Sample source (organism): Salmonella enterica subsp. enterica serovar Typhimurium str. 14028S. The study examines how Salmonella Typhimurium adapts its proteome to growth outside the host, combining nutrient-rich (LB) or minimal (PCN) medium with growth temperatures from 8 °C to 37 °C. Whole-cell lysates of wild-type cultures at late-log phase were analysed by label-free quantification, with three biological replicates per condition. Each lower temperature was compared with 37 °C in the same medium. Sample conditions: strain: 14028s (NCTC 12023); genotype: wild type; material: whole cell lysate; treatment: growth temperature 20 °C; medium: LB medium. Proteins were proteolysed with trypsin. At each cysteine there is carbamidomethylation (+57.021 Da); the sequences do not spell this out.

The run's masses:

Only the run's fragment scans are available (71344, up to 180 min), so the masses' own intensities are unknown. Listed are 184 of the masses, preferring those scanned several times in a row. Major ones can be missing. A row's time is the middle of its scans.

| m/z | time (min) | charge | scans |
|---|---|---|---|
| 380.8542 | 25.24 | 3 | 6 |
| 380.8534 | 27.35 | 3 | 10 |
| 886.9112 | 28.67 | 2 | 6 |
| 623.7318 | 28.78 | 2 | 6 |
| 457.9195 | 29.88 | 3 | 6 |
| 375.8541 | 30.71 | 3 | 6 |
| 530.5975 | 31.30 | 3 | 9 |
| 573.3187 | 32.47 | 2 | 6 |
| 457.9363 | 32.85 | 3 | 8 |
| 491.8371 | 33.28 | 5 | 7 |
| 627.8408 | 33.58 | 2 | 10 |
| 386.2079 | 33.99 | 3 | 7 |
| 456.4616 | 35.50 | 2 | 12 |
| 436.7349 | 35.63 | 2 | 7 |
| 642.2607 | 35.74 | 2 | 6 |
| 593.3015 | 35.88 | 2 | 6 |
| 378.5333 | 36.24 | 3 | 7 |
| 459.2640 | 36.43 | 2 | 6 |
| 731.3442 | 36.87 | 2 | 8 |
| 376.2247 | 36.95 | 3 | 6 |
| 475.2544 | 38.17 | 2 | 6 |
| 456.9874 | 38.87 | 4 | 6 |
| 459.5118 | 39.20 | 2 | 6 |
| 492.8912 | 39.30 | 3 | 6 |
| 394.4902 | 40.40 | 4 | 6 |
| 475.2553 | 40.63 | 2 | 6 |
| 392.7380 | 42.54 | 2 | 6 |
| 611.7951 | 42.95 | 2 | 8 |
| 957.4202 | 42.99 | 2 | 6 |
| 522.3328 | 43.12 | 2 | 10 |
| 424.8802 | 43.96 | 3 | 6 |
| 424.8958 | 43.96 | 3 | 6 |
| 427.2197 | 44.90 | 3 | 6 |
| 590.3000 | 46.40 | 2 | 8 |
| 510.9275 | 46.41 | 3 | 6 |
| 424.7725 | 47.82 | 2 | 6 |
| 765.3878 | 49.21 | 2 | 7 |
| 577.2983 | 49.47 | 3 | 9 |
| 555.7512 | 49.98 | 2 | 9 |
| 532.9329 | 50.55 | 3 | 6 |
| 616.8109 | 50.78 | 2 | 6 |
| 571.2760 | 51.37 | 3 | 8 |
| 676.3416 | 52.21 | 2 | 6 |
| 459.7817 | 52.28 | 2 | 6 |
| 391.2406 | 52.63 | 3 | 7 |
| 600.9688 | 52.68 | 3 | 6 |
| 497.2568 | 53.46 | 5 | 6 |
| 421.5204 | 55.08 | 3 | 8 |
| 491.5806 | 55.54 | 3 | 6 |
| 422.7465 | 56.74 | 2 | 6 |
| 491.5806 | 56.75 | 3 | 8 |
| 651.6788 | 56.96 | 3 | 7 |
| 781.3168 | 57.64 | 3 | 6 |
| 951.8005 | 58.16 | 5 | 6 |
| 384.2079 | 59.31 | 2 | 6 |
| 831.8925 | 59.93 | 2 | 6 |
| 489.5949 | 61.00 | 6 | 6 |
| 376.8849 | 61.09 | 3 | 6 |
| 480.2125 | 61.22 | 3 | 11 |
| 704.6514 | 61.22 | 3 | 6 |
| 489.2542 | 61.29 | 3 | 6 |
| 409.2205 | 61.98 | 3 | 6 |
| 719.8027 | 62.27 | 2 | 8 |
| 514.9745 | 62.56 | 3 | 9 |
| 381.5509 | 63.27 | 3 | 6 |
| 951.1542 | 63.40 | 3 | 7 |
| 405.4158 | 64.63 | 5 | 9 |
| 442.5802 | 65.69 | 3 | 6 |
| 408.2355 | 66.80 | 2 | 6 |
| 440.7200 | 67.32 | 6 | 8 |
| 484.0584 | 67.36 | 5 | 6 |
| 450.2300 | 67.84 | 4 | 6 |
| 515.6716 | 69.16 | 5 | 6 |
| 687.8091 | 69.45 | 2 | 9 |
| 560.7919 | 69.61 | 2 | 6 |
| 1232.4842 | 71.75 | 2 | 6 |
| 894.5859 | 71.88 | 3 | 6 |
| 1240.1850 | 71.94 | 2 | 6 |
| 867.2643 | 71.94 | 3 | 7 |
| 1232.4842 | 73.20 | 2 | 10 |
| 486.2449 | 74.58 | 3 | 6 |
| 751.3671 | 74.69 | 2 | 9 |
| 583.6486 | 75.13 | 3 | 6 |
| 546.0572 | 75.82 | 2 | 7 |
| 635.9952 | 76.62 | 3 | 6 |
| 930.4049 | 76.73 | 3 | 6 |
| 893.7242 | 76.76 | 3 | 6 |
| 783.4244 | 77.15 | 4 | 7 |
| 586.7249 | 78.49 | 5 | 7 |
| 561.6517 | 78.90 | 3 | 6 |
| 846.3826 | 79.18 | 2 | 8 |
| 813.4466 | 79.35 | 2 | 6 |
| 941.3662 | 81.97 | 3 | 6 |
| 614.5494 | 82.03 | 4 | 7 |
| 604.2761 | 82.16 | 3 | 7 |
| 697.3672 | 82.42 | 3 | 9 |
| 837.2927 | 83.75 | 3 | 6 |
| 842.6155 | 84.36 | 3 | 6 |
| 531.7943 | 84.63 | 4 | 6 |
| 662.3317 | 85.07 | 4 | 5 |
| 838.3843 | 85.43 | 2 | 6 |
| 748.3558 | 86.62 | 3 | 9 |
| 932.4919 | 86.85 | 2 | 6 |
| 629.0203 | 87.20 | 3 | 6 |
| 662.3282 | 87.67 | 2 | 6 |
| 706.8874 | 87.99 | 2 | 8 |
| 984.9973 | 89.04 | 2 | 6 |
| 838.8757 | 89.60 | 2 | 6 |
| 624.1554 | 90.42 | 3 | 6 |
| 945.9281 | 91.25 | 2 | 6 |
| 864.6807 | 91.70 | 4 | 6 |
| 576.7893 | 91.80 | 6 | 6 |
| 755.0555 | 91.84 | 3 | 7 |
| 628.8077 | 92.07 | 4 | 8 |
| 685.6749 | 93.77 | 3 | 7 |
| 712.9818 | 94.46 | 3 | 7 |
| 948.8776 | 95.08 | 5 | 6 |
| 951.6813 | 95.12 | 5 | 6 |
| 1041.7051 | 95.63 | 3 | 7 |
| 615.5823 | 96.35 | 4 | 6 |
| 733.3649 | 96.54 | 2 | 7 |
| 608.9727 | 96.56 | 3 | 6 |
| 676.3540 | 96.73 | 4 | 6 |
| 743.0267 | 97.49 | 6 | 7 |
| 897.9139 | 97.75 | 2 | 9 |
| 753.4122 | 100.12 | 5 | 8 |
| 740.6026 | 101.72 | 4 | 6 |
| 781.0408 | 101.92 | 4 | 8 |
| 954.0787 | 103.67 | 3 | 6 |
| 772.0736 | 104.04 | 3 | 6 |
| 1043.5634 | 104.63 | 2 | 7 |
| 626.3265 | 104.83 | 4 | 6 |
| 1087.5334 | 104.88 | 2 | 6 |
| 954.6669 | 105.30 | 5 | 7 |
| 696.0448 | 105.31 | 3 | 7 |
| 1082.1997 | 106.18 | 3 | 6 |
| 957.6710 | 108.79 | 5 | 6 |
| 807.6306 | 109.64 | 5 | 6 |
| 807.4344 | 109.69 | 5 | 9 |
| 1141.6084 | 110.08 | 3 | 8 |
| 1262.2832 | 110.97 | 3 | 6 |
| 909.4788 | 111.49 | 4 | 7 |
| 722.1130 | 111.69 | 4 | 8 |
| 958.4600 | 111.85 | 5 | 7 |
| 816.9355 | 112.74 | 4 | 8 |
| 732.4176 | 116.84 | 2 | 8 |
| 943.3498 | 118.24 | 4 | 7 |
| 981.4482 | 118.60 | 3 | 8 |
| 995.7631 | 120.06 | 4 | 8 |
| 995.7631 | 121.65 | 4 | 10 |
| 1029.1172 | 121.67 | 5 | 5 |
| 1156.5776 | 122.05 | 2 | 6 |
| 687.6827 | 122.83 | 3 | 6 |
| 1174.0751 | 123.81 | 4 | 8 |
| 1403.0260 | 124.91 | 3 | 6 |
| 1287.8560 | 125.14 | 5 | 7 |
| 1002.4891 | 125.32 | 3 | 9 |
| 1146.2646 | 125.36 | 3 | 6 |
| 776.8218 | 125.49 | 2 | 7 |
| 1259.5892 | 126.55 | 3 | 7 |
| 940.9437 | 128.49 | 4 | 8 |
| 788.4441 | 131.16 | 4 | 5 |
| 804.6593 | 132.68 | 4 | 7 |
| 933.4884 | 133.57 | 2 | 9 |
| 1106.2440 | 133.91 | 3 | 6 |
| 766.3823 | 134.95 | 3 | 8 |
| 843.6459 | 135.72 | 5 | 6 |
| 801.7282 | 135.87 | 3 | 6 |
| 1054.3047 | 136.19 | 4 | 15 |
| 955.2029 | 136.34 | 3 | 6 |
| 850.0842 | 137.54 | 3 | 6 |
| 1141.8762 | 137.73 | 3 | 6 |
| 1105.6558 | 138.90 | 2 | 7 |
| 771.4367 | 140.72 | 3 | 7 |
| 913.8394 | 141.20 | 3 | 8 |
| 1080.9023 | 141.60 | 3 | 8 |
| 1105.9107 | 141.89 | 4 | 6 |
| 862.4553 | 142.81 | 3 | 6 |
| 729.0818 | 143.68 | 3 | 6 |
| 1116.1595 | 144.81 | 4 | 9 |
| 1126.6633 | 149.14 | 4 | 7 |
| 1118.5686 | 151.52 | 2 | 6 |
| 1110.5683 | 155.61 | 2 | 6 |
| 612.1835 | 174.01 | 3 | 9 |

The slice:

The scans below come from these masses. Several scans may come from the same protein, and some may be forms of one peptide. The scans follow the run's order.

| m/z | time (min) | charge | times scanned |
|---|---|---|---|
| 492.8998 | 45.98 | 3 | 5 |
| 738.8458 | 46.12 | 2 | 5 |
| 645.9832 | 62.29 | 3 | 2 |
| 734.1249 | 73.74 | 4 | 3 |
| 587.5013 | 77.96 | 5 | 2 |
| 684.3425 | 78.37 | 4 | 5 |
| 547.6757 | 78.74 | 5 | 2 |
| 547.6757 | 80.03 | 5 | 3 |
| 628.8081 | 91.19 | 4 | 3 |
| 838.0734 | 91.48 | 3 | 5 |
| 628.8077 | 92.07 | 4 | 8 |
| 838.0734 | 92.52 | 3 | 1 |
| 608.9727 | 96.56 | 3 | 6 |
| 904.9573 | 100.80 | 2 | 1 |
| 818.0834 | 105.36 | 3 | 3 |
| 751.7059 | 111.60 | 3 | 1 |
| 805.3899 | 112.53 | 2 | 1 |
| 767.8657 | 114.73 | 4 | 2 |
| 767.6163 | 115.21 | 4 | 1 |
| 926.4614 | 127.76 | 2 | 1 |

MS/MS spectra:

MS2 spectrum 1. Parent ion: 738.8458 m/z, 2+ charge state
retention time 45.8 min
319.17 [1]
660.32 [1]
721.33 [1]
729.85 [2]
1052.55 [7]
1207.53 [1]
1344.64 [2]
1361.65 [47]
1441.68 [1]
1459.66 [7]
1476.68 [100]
Potential peptides: {"DHGDSFRTLESGR": "fairly confident"}
Source protein: Glutamate/aspartate import solute-binding protein (gltI, Q9ZF60)
Assignments: 319.17 (y3), 729.85 (prec-H2O++), 1052.55 (y9), 1344.64 (y12-NH3), 1361.65 (y12), 1476.68 (prec)

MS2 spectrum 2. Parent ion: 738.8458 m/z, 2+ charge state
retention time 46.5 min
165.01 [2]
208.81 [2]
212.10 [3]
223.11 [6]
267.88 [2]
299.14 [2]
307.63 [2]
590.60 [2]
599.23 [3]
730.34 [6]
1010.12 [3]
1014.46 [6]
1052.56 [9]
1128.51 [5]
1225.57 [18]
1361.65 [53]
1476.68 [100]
Potential peptides: {"DHGDSFRTLESGR": "tentative"}
Source protein: Glutamate/aspartate import solute-binding protein (gltI, Q9ZF60), if the peptide is right
Assignments: 730.34 (prec-NH3++), 1052.56 (y9), 1361.65 (y12), 1476.68 (prec)

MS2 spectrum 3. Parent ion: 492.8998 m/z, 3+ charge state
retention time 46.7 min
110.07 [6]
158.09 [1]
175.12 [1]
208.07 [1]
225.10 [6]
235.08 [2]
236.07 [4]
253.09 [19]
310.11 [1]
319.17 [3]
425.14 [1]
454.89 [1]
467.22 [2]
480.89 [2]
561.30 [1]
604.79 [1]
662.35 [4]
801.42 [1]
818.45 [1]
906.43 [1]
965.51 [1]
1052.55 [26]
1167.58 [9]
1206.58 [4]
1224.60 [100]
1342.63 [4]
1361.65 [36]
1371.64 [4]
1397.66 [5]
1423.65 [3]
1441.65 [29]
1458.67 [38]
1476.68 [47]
Same neutral mass as scan 1, at another charge. Recurring here: that scan's y3, y9 and y12.
Potential peptides: {"DHGDSFRTLESGR": "confident"}
Source protein: Glutamate/aspartate import solute-binding protein (gltI, Q9ZF60)
Assignments: 110.07 (Imm-H), 158.09 (y1-NH3), 175.12 (y1), 225.10 (a2), 235.08 (b2-H2O), 253.09 (b2), 310.11 (b3), 319.17 (y3), 425.14 (b4), 561.30 (y5), 662.35 (y6), 801.42 (y7-NH3), 818.45 (y7), 965.51 (y8), 1052.55 (y9), 1167.58 (y10), 1206.58 (y11-H2O), 1224.60 (y11), 1361.65 (y12), 1476.68 (prec)

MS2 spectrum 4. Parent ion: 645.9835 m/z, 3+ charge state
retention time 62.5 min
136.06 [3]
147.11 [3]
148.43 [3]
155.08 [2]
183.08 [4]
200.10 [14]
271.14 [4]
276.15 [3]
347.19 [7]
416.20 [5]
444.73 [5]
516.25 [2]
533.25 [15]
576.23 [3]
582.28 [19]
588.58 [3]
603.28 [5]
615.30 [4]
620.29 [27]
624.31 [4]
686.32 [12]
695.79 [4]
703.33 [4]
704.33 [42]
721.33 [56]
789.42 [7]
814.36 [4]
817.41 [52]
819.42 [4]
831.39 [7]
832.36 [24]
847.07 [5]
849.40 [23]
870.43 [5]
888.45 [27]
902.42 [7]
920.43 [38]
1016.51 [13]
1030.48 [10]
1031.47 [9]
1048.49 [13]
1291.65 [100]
Potential peptides: {"KLMDDTIAQAQTSGEAEK": "confident"}
Source protein: Glutamate/aspartate import solute-binding protein (gltI, Q9ZF60)
Assignments: 147.11 (y1), 200.10 (int. AQ), 271.14 (int. AQA), 276.15 (y2), 347.19 (y3), 416.20 (y8-H2O++), 444.73 (b8++), 533.25 (y5), 603.28 (b5), 620.29 (y6), 686.32 (b6-H2O), 703.33 (y7-H2O), 704.33 (b6), 721.33 (y7), 789.42 (a7), 817.41 (b7), 831.39 (y8-H2O), 832.36 (y8-NH3), 849.40 (y8), 870.43 (b8-H2O), 888.45 (b8), 902.42 (y9-H2O), 920.43 (y9), 1016.51 (b9), 1030.48 (y10-H2O), 1031.47 (y10-NH3), 1048.49 (y10)

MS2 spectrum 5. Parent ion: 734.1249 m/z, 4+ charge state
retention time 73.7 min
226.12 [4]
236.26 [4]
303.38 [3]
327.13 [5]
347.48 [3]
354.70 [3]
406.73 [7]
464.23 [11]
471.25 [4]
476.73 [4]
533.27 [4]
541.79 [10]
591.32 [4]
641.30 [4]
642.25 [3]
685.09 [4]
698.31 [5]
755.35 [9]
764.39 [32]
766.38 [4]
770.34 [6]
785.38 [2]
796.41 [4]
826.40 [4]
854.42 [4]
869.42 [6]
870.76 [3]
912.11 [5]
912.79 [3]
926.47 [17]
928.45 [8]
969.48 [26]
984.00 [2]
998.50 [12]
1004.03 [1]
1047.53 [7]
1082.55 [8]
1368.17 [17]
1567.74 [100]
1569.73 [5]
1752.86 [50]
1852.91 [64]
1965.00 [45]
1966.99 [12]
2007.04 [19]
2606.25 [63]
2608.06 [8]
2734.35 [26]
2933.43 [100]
Potential peptides: {"AKKPDNWEIVGKPQSQEAYGCMLRK": "fairly confident"}
Source protein: Glutamate/aspartate import solute-binding protein (gltI, Q9ZF60)
Assignments: 226.12 (int. PQ), 327.13 (int. PDN), 464.23 (y7++), 476.73 (b8-NH3++), 533.27 (b9-NH3++), 541.79 (b9++), 591.32 (b10++), 764.39 (y6), 869.42 (y22+++), 912.11 (y23+++), 926.47 (y16++), 969.48 (b8), 998.50 (y8), 1004.03 (b18++), 1047.53 (y18++), 1082.55 (b9), 1567.74 (y13), 1752.86 (y15), 1965.00 (y17), 2007.04 (b18), 2606.25 (y22), 2734.35 (y23)

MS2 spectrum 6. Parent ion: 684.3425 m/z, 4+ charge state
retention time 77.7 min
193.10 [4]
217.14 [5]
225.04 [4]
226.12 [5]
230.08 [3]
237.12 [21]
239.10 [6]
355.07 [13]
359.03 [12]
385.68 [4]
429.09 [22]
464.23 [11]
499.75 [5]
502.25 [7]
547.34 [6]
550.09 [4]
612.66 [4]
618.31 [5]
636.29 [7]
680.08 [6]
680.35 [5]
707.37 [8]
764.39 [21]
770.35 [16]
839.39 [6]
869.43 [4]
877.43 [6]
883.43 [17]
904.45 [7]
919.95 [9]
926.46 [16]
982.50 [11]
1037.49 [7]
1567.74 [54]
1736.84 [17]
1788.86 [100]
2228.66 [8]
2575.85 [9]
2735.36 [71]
Against scan 5, this peptide measures about 199.13 Da lighter. Recurring here: scan 5's y6, y7++, y13, y16++ and y22+++. Moved by the same mass, divided by the ion's charge: scan 5's b8 to 770.35 (b6 here), b9 to 883.43 (b7 here), b18++ to 904.45 (b16++ here).
Potential peptides: {"KPDNWEIVGKPQSQEAYGCMLRK": "fairly confident"}
Source protein: Glutamate/aspartate import solute-binding protein (gltI, Q9ZF60)
Assignments: 385.68 (b6++), 464.23 (y7++), 499.75 (y8++), 547.34 (y4), 680.08 (prec-NH3++++), 707.37 (y5), 764.39 (y6), 770.35 (b6), 869.43 (y22+++), 883.43 (b7), 904.45 (b16++), 926.46 (y16++), 982.50 (b8), 1567.74 (y13), 1736.84 (b15)

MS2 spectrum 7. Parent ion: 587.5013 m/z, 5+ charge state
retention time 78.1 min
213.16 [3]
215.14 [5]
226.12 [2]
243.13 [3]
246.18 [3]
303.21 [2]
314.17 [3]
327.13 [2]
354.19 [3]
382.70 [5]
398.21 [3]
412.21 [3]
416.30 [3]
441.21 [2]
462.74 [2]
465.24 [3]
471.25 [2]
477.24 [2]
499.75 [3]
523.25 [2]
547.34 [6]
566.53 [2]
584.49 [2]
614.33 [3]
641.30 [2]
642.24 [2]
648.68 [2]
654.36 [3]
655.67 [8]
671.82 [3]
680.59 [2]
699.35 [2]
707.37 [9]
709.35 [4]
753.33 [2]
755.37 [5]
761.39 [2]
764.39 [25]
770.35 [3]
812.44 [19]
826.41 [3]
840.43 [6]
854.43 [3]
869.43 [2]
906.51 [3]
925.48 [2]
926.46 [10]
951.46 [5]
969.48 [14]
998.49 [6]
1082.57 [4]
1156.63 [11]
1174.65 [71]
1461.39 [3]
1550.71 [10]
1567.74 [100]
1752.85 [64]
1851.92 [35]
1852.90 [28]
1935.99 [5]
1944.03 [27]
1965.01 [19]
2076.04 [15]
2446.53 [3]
Same neutral mass as scan 5, at another charge, but 4 min later. The peaks in common include that scan's b9, y6, y8, y13, y15, y16++, y17 and y22+++.
Potential peptides: {"AKKPDNWEIVGKPQSQEAYGCMLRK": "confident"}
Source protein: Glutamate/aspartate import solute-binding protein (gltI, Q9ZF60)
Assignments: 213.16 (int. IV), 215.14 (int. EI-CO), 226.12 (int. PQ), 243.13 (int. EI), 303.21 (y2), 327.13 (int. PDN), 354.19 (y5++), 382.70 (y6++), 412.21 (b7-NH3++), 416.30 (y3), 499.75 (y8++), 523.25 (y13+++), 547.34 (y4), 654.36 (b6), 655.67 (y17+++), 671.82 (y11++), 707.37 (y5), 764.39 (y6), 869.43 (y22+++), 926.46 (y16++), 951.46 (b8-H2O), 969.48 (b8), 998.49 (y8), 1082.57 (b9), 1550.71 (y13-NH3), 1567.74 (y13), 1752.85 (y15), 1851.92 (y16), 1935.99 (b17), 1965.01 (y17), 2076.04 (y18-H2O)

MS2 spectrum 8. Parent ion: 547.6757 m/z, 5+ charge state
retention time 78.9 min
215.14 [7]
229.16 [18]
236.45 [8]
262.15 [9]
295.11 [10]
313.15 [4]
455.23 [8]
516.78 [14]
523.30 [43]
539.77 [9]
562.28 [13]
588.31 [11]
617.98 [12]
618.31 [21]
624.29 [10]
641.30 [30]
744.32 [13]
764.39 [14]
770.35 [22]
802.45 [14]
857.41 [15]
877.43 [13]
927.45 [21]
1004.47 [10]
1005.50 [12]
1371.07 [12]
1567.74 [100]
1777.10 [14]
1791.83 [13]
Same neutral mass as scan 6, at another charge. Recurring here: scan 6's b6, y6 and y13.
Potential peptides: {"KPDNWEIVGKPQSQEAYGCMLRK": "fairly confident"}
Source protein: Glutamate/aspartate import solute-binding protein (gltI, Q9ZF60)
Assignments: 313.15 (int. PQS), 455.23 (b4), 617.98 (y16+++), 618.31 (y16+++ M+1), 641.30 (b5), 764.39 (y6), 770.35 (b6), 927.45 (y7), 1005.50 (b18-H2O++), 1567.74 (y13)

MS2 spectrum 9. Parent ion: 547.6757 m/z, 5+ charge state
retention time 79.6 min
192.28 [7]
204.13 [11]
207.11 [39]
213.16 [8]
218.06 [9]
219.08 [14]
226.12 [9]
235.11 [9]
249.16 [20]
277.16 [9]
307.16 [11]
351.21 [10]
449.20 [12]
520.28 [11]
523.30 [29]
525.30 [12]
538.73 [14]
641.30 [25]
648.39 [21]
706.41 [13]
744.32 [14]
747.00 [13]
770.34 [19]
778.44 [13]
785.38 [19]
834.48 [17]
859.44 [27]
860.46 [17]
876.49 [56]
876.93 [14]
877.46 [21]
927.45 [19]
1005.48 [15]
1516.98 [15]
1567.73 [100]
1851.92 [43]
Same precursor as scan 8. Shared peaks include that scan's b5, b6, y7 and y13.
Potential peptides: {"KPDNWEIVGKPQSQEAYGCMLRK": "fairly confident"}
Source protein: Glutamate/aspartate import solute-binding protein (gltI, Q9ZF60)
Assignments: 641.30 (b5), 770.34 (b6), 876.93 (y15++), 927.45 (y7), 1005.48 (b18-H2O++), 1567.73 (y13), 1851.92 (y16)

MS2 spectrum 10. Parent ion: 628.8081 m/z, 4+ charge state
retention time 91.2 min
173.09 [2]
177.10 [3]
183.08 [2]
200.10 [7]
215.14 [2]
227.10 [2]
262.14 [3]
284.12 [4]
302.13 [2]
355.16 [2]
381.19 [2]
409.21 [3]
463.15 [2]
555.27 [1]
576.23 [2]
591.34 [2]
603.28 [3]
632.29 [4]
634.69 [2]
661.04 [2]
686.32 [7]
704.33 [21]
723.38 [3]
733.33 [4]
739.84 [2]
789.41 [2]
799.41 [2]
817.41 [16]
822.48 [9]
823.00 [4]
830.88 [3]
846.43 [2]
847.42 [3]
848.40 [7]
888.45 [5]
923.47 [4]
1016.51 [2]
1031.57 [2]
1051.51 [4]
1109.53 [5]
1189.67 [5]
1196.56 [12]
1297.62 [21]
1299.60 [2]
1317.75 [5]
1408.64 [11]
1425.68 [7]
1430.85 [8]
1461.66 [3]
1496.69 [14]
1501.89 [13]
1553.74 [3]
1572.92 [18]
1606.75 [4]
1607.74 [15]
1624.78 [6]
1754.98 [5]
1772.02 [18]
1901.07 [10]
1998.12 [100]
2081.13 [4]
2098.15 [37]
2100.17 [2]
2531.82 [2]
Relative to scan 4, the neutral mass is about 576.27 Da heavier. Recurring here: scan 4's b5, b6, b7, b8 and b9. Shifted by that mass: scan 4's y1 to 723.38 (y5 here), y3 to 923.47 (y7 here), y5 to 1109.53 (y9 here), y6 to 1196.56 (y10 here), y7 to 1297.62 (y11 here).
Potential peptides: {"KLMDDTIAQAQTSGEAEKWFDK": "confident"}
Source protein: Glutamate/aspartate import solute-binding protein (gltI, Q9ZF60)
Assignments: 262.14 (y2), 409.21 (y3), 463.15 (int. MDDT), 555.27 (y9++), 603.28 (b5), 686.32 (b6-H2O), 704.33 (b6), 723.38 (y5), 739.84 (y13-H2O++), 789.41 (a7), 799.41 (b7-H2O), 817.41 (b7), 830.88 (b16++), 848.40 (y15++), 888.45 (b8), 923.47 (y7), 1016.51 (b9), 1109.53 (y9), 1196.56 (y10), 1297.62 (y11), 1299.60 (b12-NH3), 1408.64 (y12-NH3), 1425.68 (y12), 1496.69 (y13), 1606.75 (y14-H2O), 1607.74 (y14-NH3), 1624.78 (y14)

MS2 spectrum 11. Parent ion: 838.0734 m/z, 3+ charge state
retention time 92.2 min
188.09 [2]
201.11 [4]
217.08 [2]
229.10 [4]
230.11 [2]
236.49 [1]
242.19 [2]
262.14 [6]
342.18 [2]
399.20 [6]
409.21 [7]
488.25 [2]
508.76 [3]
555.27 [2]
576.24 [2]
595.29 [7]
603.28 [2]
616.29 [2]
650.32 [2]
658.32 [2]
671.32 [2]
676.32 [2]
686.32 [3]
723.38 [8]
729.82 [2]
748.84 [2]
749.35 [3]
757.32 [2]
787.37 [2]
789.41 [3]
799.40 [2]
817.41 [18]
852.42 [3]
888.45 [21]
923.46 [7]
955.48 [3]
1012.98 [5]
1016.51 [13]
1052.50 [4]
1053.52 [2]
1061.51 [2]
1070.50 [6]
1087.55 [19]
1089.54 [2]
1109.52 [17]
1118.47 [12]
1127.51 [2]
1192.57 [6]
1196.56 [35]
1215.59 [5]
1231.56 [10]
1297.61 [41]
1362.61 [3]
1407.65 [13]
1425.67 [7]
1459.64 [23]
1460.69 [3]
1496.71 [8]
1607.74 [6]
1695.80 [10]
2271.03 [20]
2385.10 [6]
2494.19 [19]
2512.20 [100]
Same neutral mass as scan 10, in a different charge state. The peaks in common include scan 10's y5, y7, y9, y9++, y10, y11, y12 and y13.
Potential peptides: {"KLMDDTIAQAQTSGEAEKWFDK": "confident"}
Source protein: Glutamate/aspartate import solute-binding protein (gltI, Q9ZF60)
Assignments: 217.08 (int. DT), 230.11 (int. QT), 242.19 (b2), 262.14 (y2), 399.20 (int. AQAQ), 409.21 (y3), 488.25 (b4), 508.76 (b9++), 555.27 (y9++), 595.29 (y4), 603.28 (b5), 650.32 (b12-NH3++), 686.32 (b6-H2O), 723.38 (y5), 799.40 (b7-H2O), 817.41 (b7), 852.42 (y6), 888.45 (b8), 923.46 (y7), 955.48 (y17++), 1012.98 (y18++), 1016.51 (b9), 1052.50 (y8), 1070.50 (y19++), 1087.55 (b10), 1109.52 (y9), 1127.51 (y20-NH3++), 1192.57 (y21++), 1196.56 (y10), 1215.59 (b11), 1297.61 (y11), 1407.65 (y12-H2O), 1425.67 (y12), 1460.69 (b14), 1496.71 (y13), 1607.74 (y14-NH3), 1695.80 (y15), 2271.03 (y20), 2512.20 (prec)

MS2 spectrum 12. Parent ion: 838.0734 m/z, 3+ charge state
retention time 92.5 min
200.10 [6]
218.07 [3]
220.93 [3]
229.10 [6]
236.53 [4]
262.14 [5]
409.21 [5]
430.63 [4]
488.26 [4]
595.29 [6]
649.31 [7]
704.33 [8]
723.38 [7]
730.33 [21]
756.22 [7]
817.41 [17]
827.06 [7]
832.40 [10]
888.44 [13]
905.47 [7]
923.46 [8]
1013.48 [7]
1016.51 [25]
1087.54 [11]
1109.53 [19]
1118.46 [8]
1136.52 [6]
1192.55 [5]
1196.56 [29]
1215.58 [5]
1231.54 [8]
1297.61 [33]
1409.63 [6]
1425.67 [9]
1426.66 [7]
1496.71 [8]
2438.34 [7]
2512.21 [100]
Same precursor as scan 11 and at about the same time. Shared peaks include scan 11's y5, y7, y9, y10, y11, y12, y13 and y21++.
Potential peptides: {"KLMDDTIAQAQTSGEAEKWFDK": "confident"}
Source protein: Glutamate/aspartate import solute-binding protein (gltI, Q9ZF60)
Assignments: 200.10 (int. AQ), 262.14 (y2), 409.21 (y3), 488.26 (b4), 595.29 (y4), 649.31 (y11++), 704.33 (b6), 723.38 (y5), 817.41 (b7), 832.40 (prec-NH3+++), 888.44 (b8), 905.47 (y7-H2O), 923.46 (y7), 1016.51 (b9), 1087.54 (b10), 1109.53 (y9), 1192.55 (y21++), 1196.56 (y10), 1297.61 (y11), 1425.67 (y12), 1496.71 (y13), 2512.21 (prec)

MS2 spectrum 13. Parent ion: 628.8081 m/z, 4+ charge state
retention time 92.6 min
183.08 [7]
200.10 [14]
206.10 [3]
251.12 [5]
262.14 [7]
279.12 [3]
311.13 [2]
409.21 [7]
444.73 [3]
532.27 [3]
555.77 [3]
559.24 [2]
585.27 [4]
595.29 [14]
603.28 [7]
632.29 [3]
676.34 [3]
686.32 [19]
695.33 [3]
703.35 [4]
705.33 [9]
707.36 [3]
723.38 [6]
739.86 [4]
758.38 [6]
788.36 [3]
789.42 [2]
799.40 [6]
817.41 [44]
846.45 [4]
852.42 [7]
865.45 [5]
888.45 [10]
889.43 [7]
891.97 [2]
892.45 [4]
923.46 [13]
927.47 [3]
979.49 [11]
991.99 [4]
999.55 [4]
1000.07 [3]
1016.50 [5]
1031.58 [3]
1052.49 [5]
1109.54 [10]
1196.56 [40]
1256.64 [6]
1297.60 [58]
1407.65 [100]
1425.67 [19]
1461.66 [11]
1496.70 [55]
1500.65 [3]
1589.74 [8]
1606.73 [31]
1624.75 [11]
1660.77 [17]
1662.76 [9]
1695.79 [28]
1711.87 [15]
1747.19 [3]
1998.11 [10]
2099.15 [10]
The same precursor as scan 10. Shared peaks include scan 10's y5, y7, y9, y10, y11, y12, y13 and y14.
Potential peptides: {"KLMDDTIAQAQTSGEAEKWFDK": "confident"}
Source protein: Glutamate/aspartate import solute-binding protein (gltI, Q9ZF60)
Assignments: 200.10 (int. AQ), 262.14 (y2), 409.21 (y3), 444.73 (b8++), 585.27 (b5-H2O), 595.29 (y4), 603.28 (b5), 686.32 (b6-H2O), 723.38 (y5), 739.86 (y13-H2O++), 789.42 (a7), 799.40 (b7-H2O), 817.41 (b7), 852.42 (y6), 888.45 (b8), 923.46 (y7), 1016.50 (b9), 1052.49 (y8), 1109.54 (y9), 1196.56 (y10), 1297.60 (y11), 1407.65 (y12-H2O), 1425.67 (y12), 1496.70 (y13), 1589.74 (b15), 1606.73 (y14-H2O), 1624.75 (y14), 1660.77 (b16), 1695.79 (y15)

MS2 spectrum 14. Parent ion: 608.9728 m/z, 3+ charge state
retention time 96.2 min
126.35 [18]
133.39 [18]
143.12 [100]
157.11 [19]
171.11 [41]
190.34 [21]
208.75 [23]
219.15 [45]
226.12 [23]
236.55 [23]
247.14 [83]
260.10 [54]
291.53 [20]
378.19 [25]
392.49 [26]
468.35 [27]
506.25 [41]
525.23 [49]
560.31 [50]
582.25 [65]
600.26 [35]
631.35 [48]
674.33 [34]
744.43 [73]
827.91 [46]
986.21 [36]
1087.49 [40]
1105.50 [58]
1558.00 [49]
Potential peptides: {"AVAFM(+15.99)MDDALLAGERAK": "tentative", "AVAFMM(+15.99)DDALLAGERAK": "tentative"}
The fragments leave the site open.
Source protein: Glutamate/aspartate import solute-binding protein (gltI, Q9ZF60)
Assignments for the first candidate: 143.12 (a2), 171.11 (b2), 560.31 (y5), 631.35 (y6), 744.43 (y7), 827.91 (y15++)

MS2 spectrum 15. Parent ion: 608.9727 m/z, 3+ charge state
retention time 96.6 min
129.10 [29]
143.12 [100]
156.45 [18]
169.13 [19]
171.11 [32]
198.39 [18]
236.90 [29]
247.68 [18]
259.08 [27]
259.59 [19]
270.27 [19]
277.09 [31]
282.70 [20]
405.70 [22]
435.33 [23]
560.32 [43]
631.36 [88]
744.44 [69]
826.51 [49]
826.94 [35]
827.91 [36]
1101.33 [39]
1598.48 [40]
Potential peptides: {"AVAFM(+15.99)MDDALLAGERAK": "tentative", "AVAFMM(+15.99)DDALLAGERAK": "tentative"}
The fragments leave the site open.
Source protein: Glutamate/aspartate import solute-binding protein (gltI, Q9ZF60)
Assignments for the first candidate: 129.10 (y1-H2O), 143.12 (a2), 171.11 (b2), 560.32 (y5), 631.36 (y6), 744.44 (y7), 827.91 (y15++)

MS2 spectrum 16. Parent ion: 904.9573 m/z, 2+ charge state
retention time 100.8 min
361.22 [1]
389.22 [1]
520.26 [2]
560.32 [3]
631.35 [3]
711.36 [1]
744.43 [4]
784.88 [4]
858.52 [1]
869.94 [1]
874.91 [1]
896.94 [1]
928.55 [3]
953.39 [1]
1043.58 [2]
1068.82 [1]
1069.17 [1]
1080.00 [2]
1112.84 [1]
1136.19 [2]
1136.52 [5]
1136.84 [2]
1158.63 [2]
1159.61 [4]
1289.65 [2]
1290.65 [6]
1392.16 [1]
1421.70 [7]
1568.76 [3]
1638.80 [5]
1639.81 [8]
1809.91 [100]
Potential peptides: {"AVAFMMDDALLAGERAK": "fairly confident"}
Source protein: Glutamate/aspartate import solute-binding protein (gltI, Q9ZF60)
Assignments: 361.22 (a4), 389.22 (b4), 520.26 (b5), 560.32 (y5), 631.35 (y6), 744.43 (y7), 928.55 (y9), 1043.58 (y10), 1158.63 (y11), 1289.65 (y12), 1638.80 (y15), 1639.81 (y15 M+1)

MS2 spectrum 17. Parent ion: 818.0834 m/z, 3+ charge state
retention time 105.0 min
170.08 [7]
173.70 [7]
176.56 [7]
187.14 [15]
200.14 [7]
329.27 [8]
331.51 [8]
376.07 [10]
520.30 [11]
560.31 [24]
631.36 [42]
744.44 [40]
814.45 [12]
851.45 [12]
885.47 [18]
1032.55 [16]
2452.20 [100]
Relative to scan 16, the neutral mass is about 643.33 Da heavier. Shared peaks include that scan's y5, y6 and y7. Shifted by that mass: that scan's b4 to 1032.55 (b10 here).
Potential peptides: {"TLESGRAVAFMMDDALLAGERAK": "fairly confident"}
Source protein: Glutamate/aspartate import solute-binding protein (gltI, Q9ZF60)
Assignments: 187.14 (a2), 560.31 (y5), 631.36 (y6), 744.44 (y7), 814.45 (b8), 885.47 (b9), 1032.55 (b10)

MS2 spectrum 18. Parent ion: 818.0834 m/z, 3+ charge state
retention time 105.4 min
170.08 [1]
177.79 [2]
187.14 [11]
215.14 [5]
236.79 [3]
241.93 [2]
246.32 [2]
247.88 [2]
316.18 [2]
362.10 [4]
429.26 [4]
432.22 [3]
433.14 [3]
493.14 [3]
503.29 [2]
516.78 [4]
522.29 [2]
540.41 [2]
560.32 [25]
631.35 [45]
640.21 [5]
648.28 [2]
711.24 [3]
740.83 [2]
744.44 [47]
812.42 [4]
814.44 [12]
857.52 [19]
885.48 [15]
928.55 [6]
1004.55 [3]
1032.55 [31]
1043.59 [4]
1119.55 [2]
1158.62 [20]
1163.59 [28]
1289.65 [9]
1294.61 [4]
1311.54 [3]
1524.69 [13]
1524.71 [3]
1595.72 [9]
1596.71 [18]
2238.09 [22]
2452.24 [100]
Same precursor as scan 17 and at about the same time. The peaks in common include scan 17's b8, b9, b10, y5, y6 and y7.
Potential peptides: {"TLESGRAVAFMMDDALLAGERAK": "confident"}
Source protein: Glutamate/aspartate import solute-binding protein (gltI, Q9ZF60)
Assignments: 187.14 (a2), 215.14 (b2), 316.18 (y6++), 362.10 (int. MDD), 429.26 (y8++), 433.14 (int. MDDA), 493.14 (int. MMDD), 503.29 (y4), 516.78 (b10++), 522.29 (y10++), 560.32 (y5), 631.35 (y6), 744.44 (y7), 812.42 (prec-NH3+++), 814.44 (b8), 857.52 (y8), 885.48 (b9), 928.55 (y9), 1004.55 (a10), 1032.55 (b10), 1043.59 (y10), 1119.55 (y21++), 1158.62 (y11), 1163.59 (b11), 1289.65 (y12), 1294.61 (b12), 1524.69 (b14), 1595.72 (b15), 2238.09 (y21), 2452.24 (prec)

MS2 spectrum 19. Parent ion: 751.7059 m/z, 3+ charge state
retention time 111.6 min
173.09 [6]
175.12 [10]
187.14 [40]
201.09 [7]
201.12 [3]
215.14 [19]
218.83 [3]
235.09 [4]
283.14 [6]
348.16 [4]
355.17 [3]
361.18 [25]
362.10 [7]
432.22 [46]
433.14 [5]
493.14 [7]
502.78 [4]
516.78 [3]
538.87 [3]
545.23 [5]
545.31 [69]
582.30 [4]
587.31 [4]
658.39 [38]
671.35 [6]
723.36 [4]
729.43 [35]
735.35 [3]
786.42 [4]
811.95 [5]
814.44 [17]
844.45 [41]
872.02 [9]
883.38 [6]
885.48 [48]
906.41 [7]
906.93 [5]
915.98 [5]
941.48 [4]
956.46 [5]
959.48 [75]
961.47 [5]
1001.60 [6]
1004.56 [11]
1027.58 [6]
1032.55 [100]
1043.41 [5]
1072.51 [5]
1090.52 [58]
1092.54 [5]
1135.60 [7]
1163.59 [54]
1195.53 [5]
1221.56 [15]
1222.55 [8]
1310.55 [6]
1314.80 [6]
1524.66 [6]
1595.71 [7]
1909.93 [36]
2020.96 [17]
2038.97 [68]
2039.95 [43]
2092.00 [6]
Compared with scan 17, this peptide measures about 199.13 Da lighter. Recurring here: scan 17's b8, b9 and b10. Shifted by that mass: scan 17's y5 to 361.18 (y3 here), y6 to 432.22 (y4 here), y7 to 545.31 (y5 here).
Potential peptides: {"TLESGRAVAFMMDDALLAGER": "confident"}
Source protein: Glutamate/aspartate import solute-binding protein (gltI, Q9ZF60)
Assignments: 175.12 (y1), 187.14 (a2), 215.14 (b2), 361.18 (y3), 362.10 (int. MDD), 432.22 (y4), 433.14 (int. MDDA), 493.14 (int. MMDD), 516.78 (b10++), 545.31 (y5), 582.30 (b11++), 658.39 (y6), 729.43 (y7), 814.44 (b8), 844.45 (y8), 885.48 (b9), 959.48 (y9), 1004.56 (a10), 1032.55 (b10), 1072.51 (y10-H2O), 1090.52 (y10), 1135.60 (a11), 1163.59 (b11), 1221.56 (y11), 1595.71 (b15), 1909.93 (y18), 2020.96 (y19-H2O), 2038.97 (y19)

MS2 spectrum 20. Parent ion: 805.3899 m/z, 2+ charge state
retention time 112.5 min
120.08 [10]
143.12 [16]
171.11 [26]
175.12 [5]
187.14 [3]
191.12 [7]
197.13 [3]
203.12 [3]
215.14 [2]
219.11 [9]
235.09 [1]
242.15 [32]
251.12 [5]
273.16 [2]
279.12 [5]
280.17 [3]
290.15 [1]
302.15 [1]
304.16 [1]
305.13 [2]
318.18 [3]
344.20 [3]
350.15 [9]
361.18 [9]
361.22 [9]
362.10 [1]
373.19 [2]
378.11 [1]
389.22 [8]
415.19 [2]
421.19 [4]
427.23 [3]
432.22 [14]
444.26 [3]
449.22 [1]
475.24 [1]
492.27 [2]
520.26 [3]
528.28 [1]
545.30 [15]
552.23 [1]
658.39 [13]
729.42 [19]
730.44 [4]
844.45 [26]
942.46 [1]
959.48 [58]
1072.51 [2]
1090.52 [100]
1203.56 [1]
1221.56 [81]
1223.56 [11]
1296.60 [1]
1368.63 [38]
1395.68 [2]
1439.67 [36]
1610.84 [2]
Compared with scan 16, this peptide measures about 199.13 Da lighter. The peaks in common include scan 16's b4 and b5. Moved by the same mass: that scan's y5 to 361.18 (y3 here), y6 to 432.22 (y4 here), y7 to 545.30 (y5 here), y9 to 729.42 (y7 here), y10 to 844.45 (y8 here).
Potential peptides: {"AVAFMMDDALLAGER": "confident"}
Source protein: Glutamate/aspartate import solute-binding protein (gltI, Q9ZF60)
Assignments: 143.12 (a2), 171.11 (b2), 175.12 (y1), 191.12 (int. AF-CO), 219.11 (int. AF), 242.15 (b3), 251.12 (int. FM-CO), 279.12 (int. FM), 304.16 (y2), 318.18 (int. VAF), 350.15 (int. AFM), 361.18 (y3), 361.22 (a4), 362.10 (int. MDD), 378.11 (int. MMD), 389.22 (b4), 415.19 (y4-NH3), 432.22 (y4), 449.22 (int. VAFM), 492.27 (a5), 520.26 (b5), 528.28 (y5-NH3), 545.30 (y5), 658.39 (y6), 729.42 (y7), 844.45 (y8), 959.48 (y9), 1072.51 (y10-H2O), 1090.52 (y10), 1203.56 (y11-H2O), 1221.56 (y11), 1368.63 (y12), 1439.67 (y13)

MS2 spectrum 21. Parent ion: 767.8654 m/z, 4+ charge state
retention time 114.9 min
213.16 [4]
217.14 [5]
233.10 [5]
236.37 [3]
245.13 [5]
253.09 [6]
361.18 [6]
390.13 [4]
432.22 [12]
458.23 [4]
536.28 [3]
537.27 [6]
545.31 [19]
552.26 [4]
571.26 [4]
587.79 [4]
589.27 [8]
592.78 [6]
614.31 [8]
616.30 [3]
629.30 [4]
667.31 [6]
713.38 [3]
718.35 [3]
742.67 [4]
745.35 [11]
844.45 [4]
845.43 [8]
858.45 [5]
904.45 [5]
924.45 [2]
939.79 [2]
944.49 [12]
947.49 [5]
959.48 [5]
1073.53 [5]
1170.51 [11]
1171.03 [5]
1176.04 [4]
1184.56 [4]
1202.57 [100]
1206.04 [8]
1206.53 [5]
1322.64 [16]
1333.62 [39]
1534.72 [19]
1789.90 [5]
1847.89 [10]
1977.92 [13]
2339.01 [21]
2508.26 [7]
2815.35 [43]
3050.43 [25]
Potential peptides: {"DHGDSFRTLESGRAVAFMMDDALLAGER via the M+1 peak": "fairly confident"}
Source protein: Glutamate/aspartate import solute-binding protein (gltI, Q9ZF60)
Assignments: 253.09 (b2), 361.18 (y3), 432.22 (y4), 545.31 (y5), 616.30 (b17+++), 844.45 (y8), 959.48 (y9), 1977.92 (b18), 2339.01 (b21), 2815.35 (y26)

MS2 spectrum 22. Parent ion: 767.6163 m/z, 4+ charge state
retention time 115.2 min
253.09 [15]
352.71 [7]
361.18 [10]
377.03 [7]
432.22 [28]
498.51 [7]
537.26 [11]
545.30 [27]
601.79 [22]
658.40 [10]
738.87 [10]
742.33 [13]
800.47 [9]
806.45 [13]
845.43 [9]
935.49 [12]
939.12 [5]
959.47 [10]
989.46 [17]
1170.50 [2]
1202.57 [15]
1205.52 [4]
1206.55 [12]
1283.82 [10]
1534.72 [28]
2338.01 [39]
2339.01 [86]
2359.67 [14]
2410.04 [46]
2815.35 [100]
Against scan 19, the neutral mass is about 814.34 Da heavier. The peaks in common include that scan's y3, y4, y5, y6 and y9. Shifted by that mass, divided by the ion's charge: that scan's b11++ to 989.46 (b18++ here), b15 to 2410.04 (b22 here).
Potential peptides: {"DHGDSFRTLESGRAVAFMMDDALLAGER": "fairly confident"}
Source protein: Glutamate/aspartate import solute-binding protein (gltI, Q9ZF60)
Assignments: 253.09 (b2), 361.18 (y3), 432.22 (y4), 545.30 (y5), 658.40 (y6), 939.12 (y26+++), 959.47 (y9), 989.46 (b18++), 1205.52 (b22++), 2339.01 (b21), 2410.04 (b22), 2815.35 (y26)

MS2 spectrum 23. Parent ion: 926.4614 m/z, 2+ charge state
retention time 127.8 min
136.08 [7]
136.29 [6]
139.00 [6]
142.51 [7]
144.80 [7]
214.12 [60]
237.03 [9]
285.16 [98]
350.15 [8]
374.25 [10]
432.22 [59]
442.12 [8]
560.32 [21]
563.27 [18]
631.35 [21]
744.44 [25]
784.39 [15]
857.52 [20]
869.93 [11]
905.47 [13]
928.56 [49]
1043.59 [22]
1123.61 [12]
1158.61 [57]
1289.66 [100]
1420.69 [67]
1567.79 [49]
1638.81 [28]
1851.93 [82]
Compared with scan 16, this peptide measures about 43.01 Da heavier. Shared peaks include scan 16's y5, y6, y7, y9, y10, y11, y12 and y15. Shifted by that mass: that scan's b4 to 432.22, b5 to 563.27.
Potential peptides: {"(+43.01)-AVAFMMDDALLAGERAK": "fairly confident"}
Source protein: Glutamate/aspartate import solute-binding protein (gltI, Q9ZF60)
Assignments: 214.12 (b2), 285.16 (b3), 350.15 (int. AFM), 374.25 (y3), 432.22 (b4), 560.32 (y5), 563.27 (b5), 631.35 (y6), 744.44 (y7), 784.39 (y14++), 857.52 (y8), 928.56 (y9), 1043.59 (y10), 1158.61 (y11), 1289.66 (y12), 1420.69 (y13), 1567.79 (y14), 1638.81 (y15)

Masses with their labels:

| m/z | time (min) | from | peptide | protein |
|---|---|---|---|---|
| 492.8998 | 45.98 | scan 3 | DHGDSFRTLESGR | gltI |
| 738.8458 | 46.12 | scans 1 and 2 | DHGDSFRTLESGR | gltI |
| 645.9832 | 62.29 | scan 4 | KLMDDTIAQAQTSGEAEK | gltI |
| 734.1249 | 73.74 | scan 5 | AKKPDNWEIVGKPQSQEAYGCMLRK | gltI |
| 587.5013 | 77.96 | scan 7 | AKKPDNWEIVGKPQSQEAYGCMLRK | gltI |
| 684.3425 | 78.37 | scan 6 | KPDNWEIVGKPQSQEAYGCMLRK | gltI |
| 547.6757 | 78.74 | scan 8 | KPDNWEIVGKPQSQEAYGCMLRK | gltI |
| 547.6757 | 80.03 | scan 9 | KPDNWEIVGKPQSQEAYGCMLRK | gltI |
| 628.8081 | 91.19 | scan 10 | KLMDDTIAQAQTSGEAEKWFDK | gltI |
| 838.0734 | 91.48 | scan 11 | KLMDDTIAQAQTSGEAEKWFDK | gltI |
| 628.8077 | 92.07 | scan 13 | KLMDDTIAQAQTSGEAEKWFDK | gltI |
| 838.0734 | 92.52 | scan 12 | KLMDDTIAQAQTSGEAEKWFDK | gltI |
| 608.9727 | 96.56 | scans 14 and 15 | AVAFM(+15.99)MDDALLAGERAK (site uncertain) | gltI |
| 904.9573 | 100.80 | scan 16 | AVAFMMDDALLAGERAK | gltI |
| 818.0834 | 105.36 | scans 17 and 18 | TLESGRAVAFMMDDALLAGERAK | gltI |
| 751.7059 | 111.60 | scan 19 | TLESGRAVAFMMDDALLAGER | gltI |
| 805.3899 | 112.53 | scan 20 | AVAFMMDDALLAGER | gltI |
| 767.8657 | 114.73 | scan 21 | DHGDSFRTLESGRAVAFMMDDALLAGER via the M+1 peak | gltI |
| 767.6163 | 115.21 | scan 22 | DHGDSFRTLESGRAVAFMMDDALLAGER | gltI |
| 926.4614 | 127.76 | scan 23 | (+43.01)-AVAFMMDDALLAGERAK | gltI |

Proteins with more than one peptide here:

- Scans 1, 3, 4, 5, 6, 7, 8, 9, 10, 11, 12, 13, 14, 15, 16, 17, 18, 19, 20, 21, 22 and 23: 10 peptides of Glutamate/aspartate import solute-binding protein (gltI, Q9ZF60). These scans cover residues 186-240 and 247-268 of its 302 residues. Scan 2 may belong here too.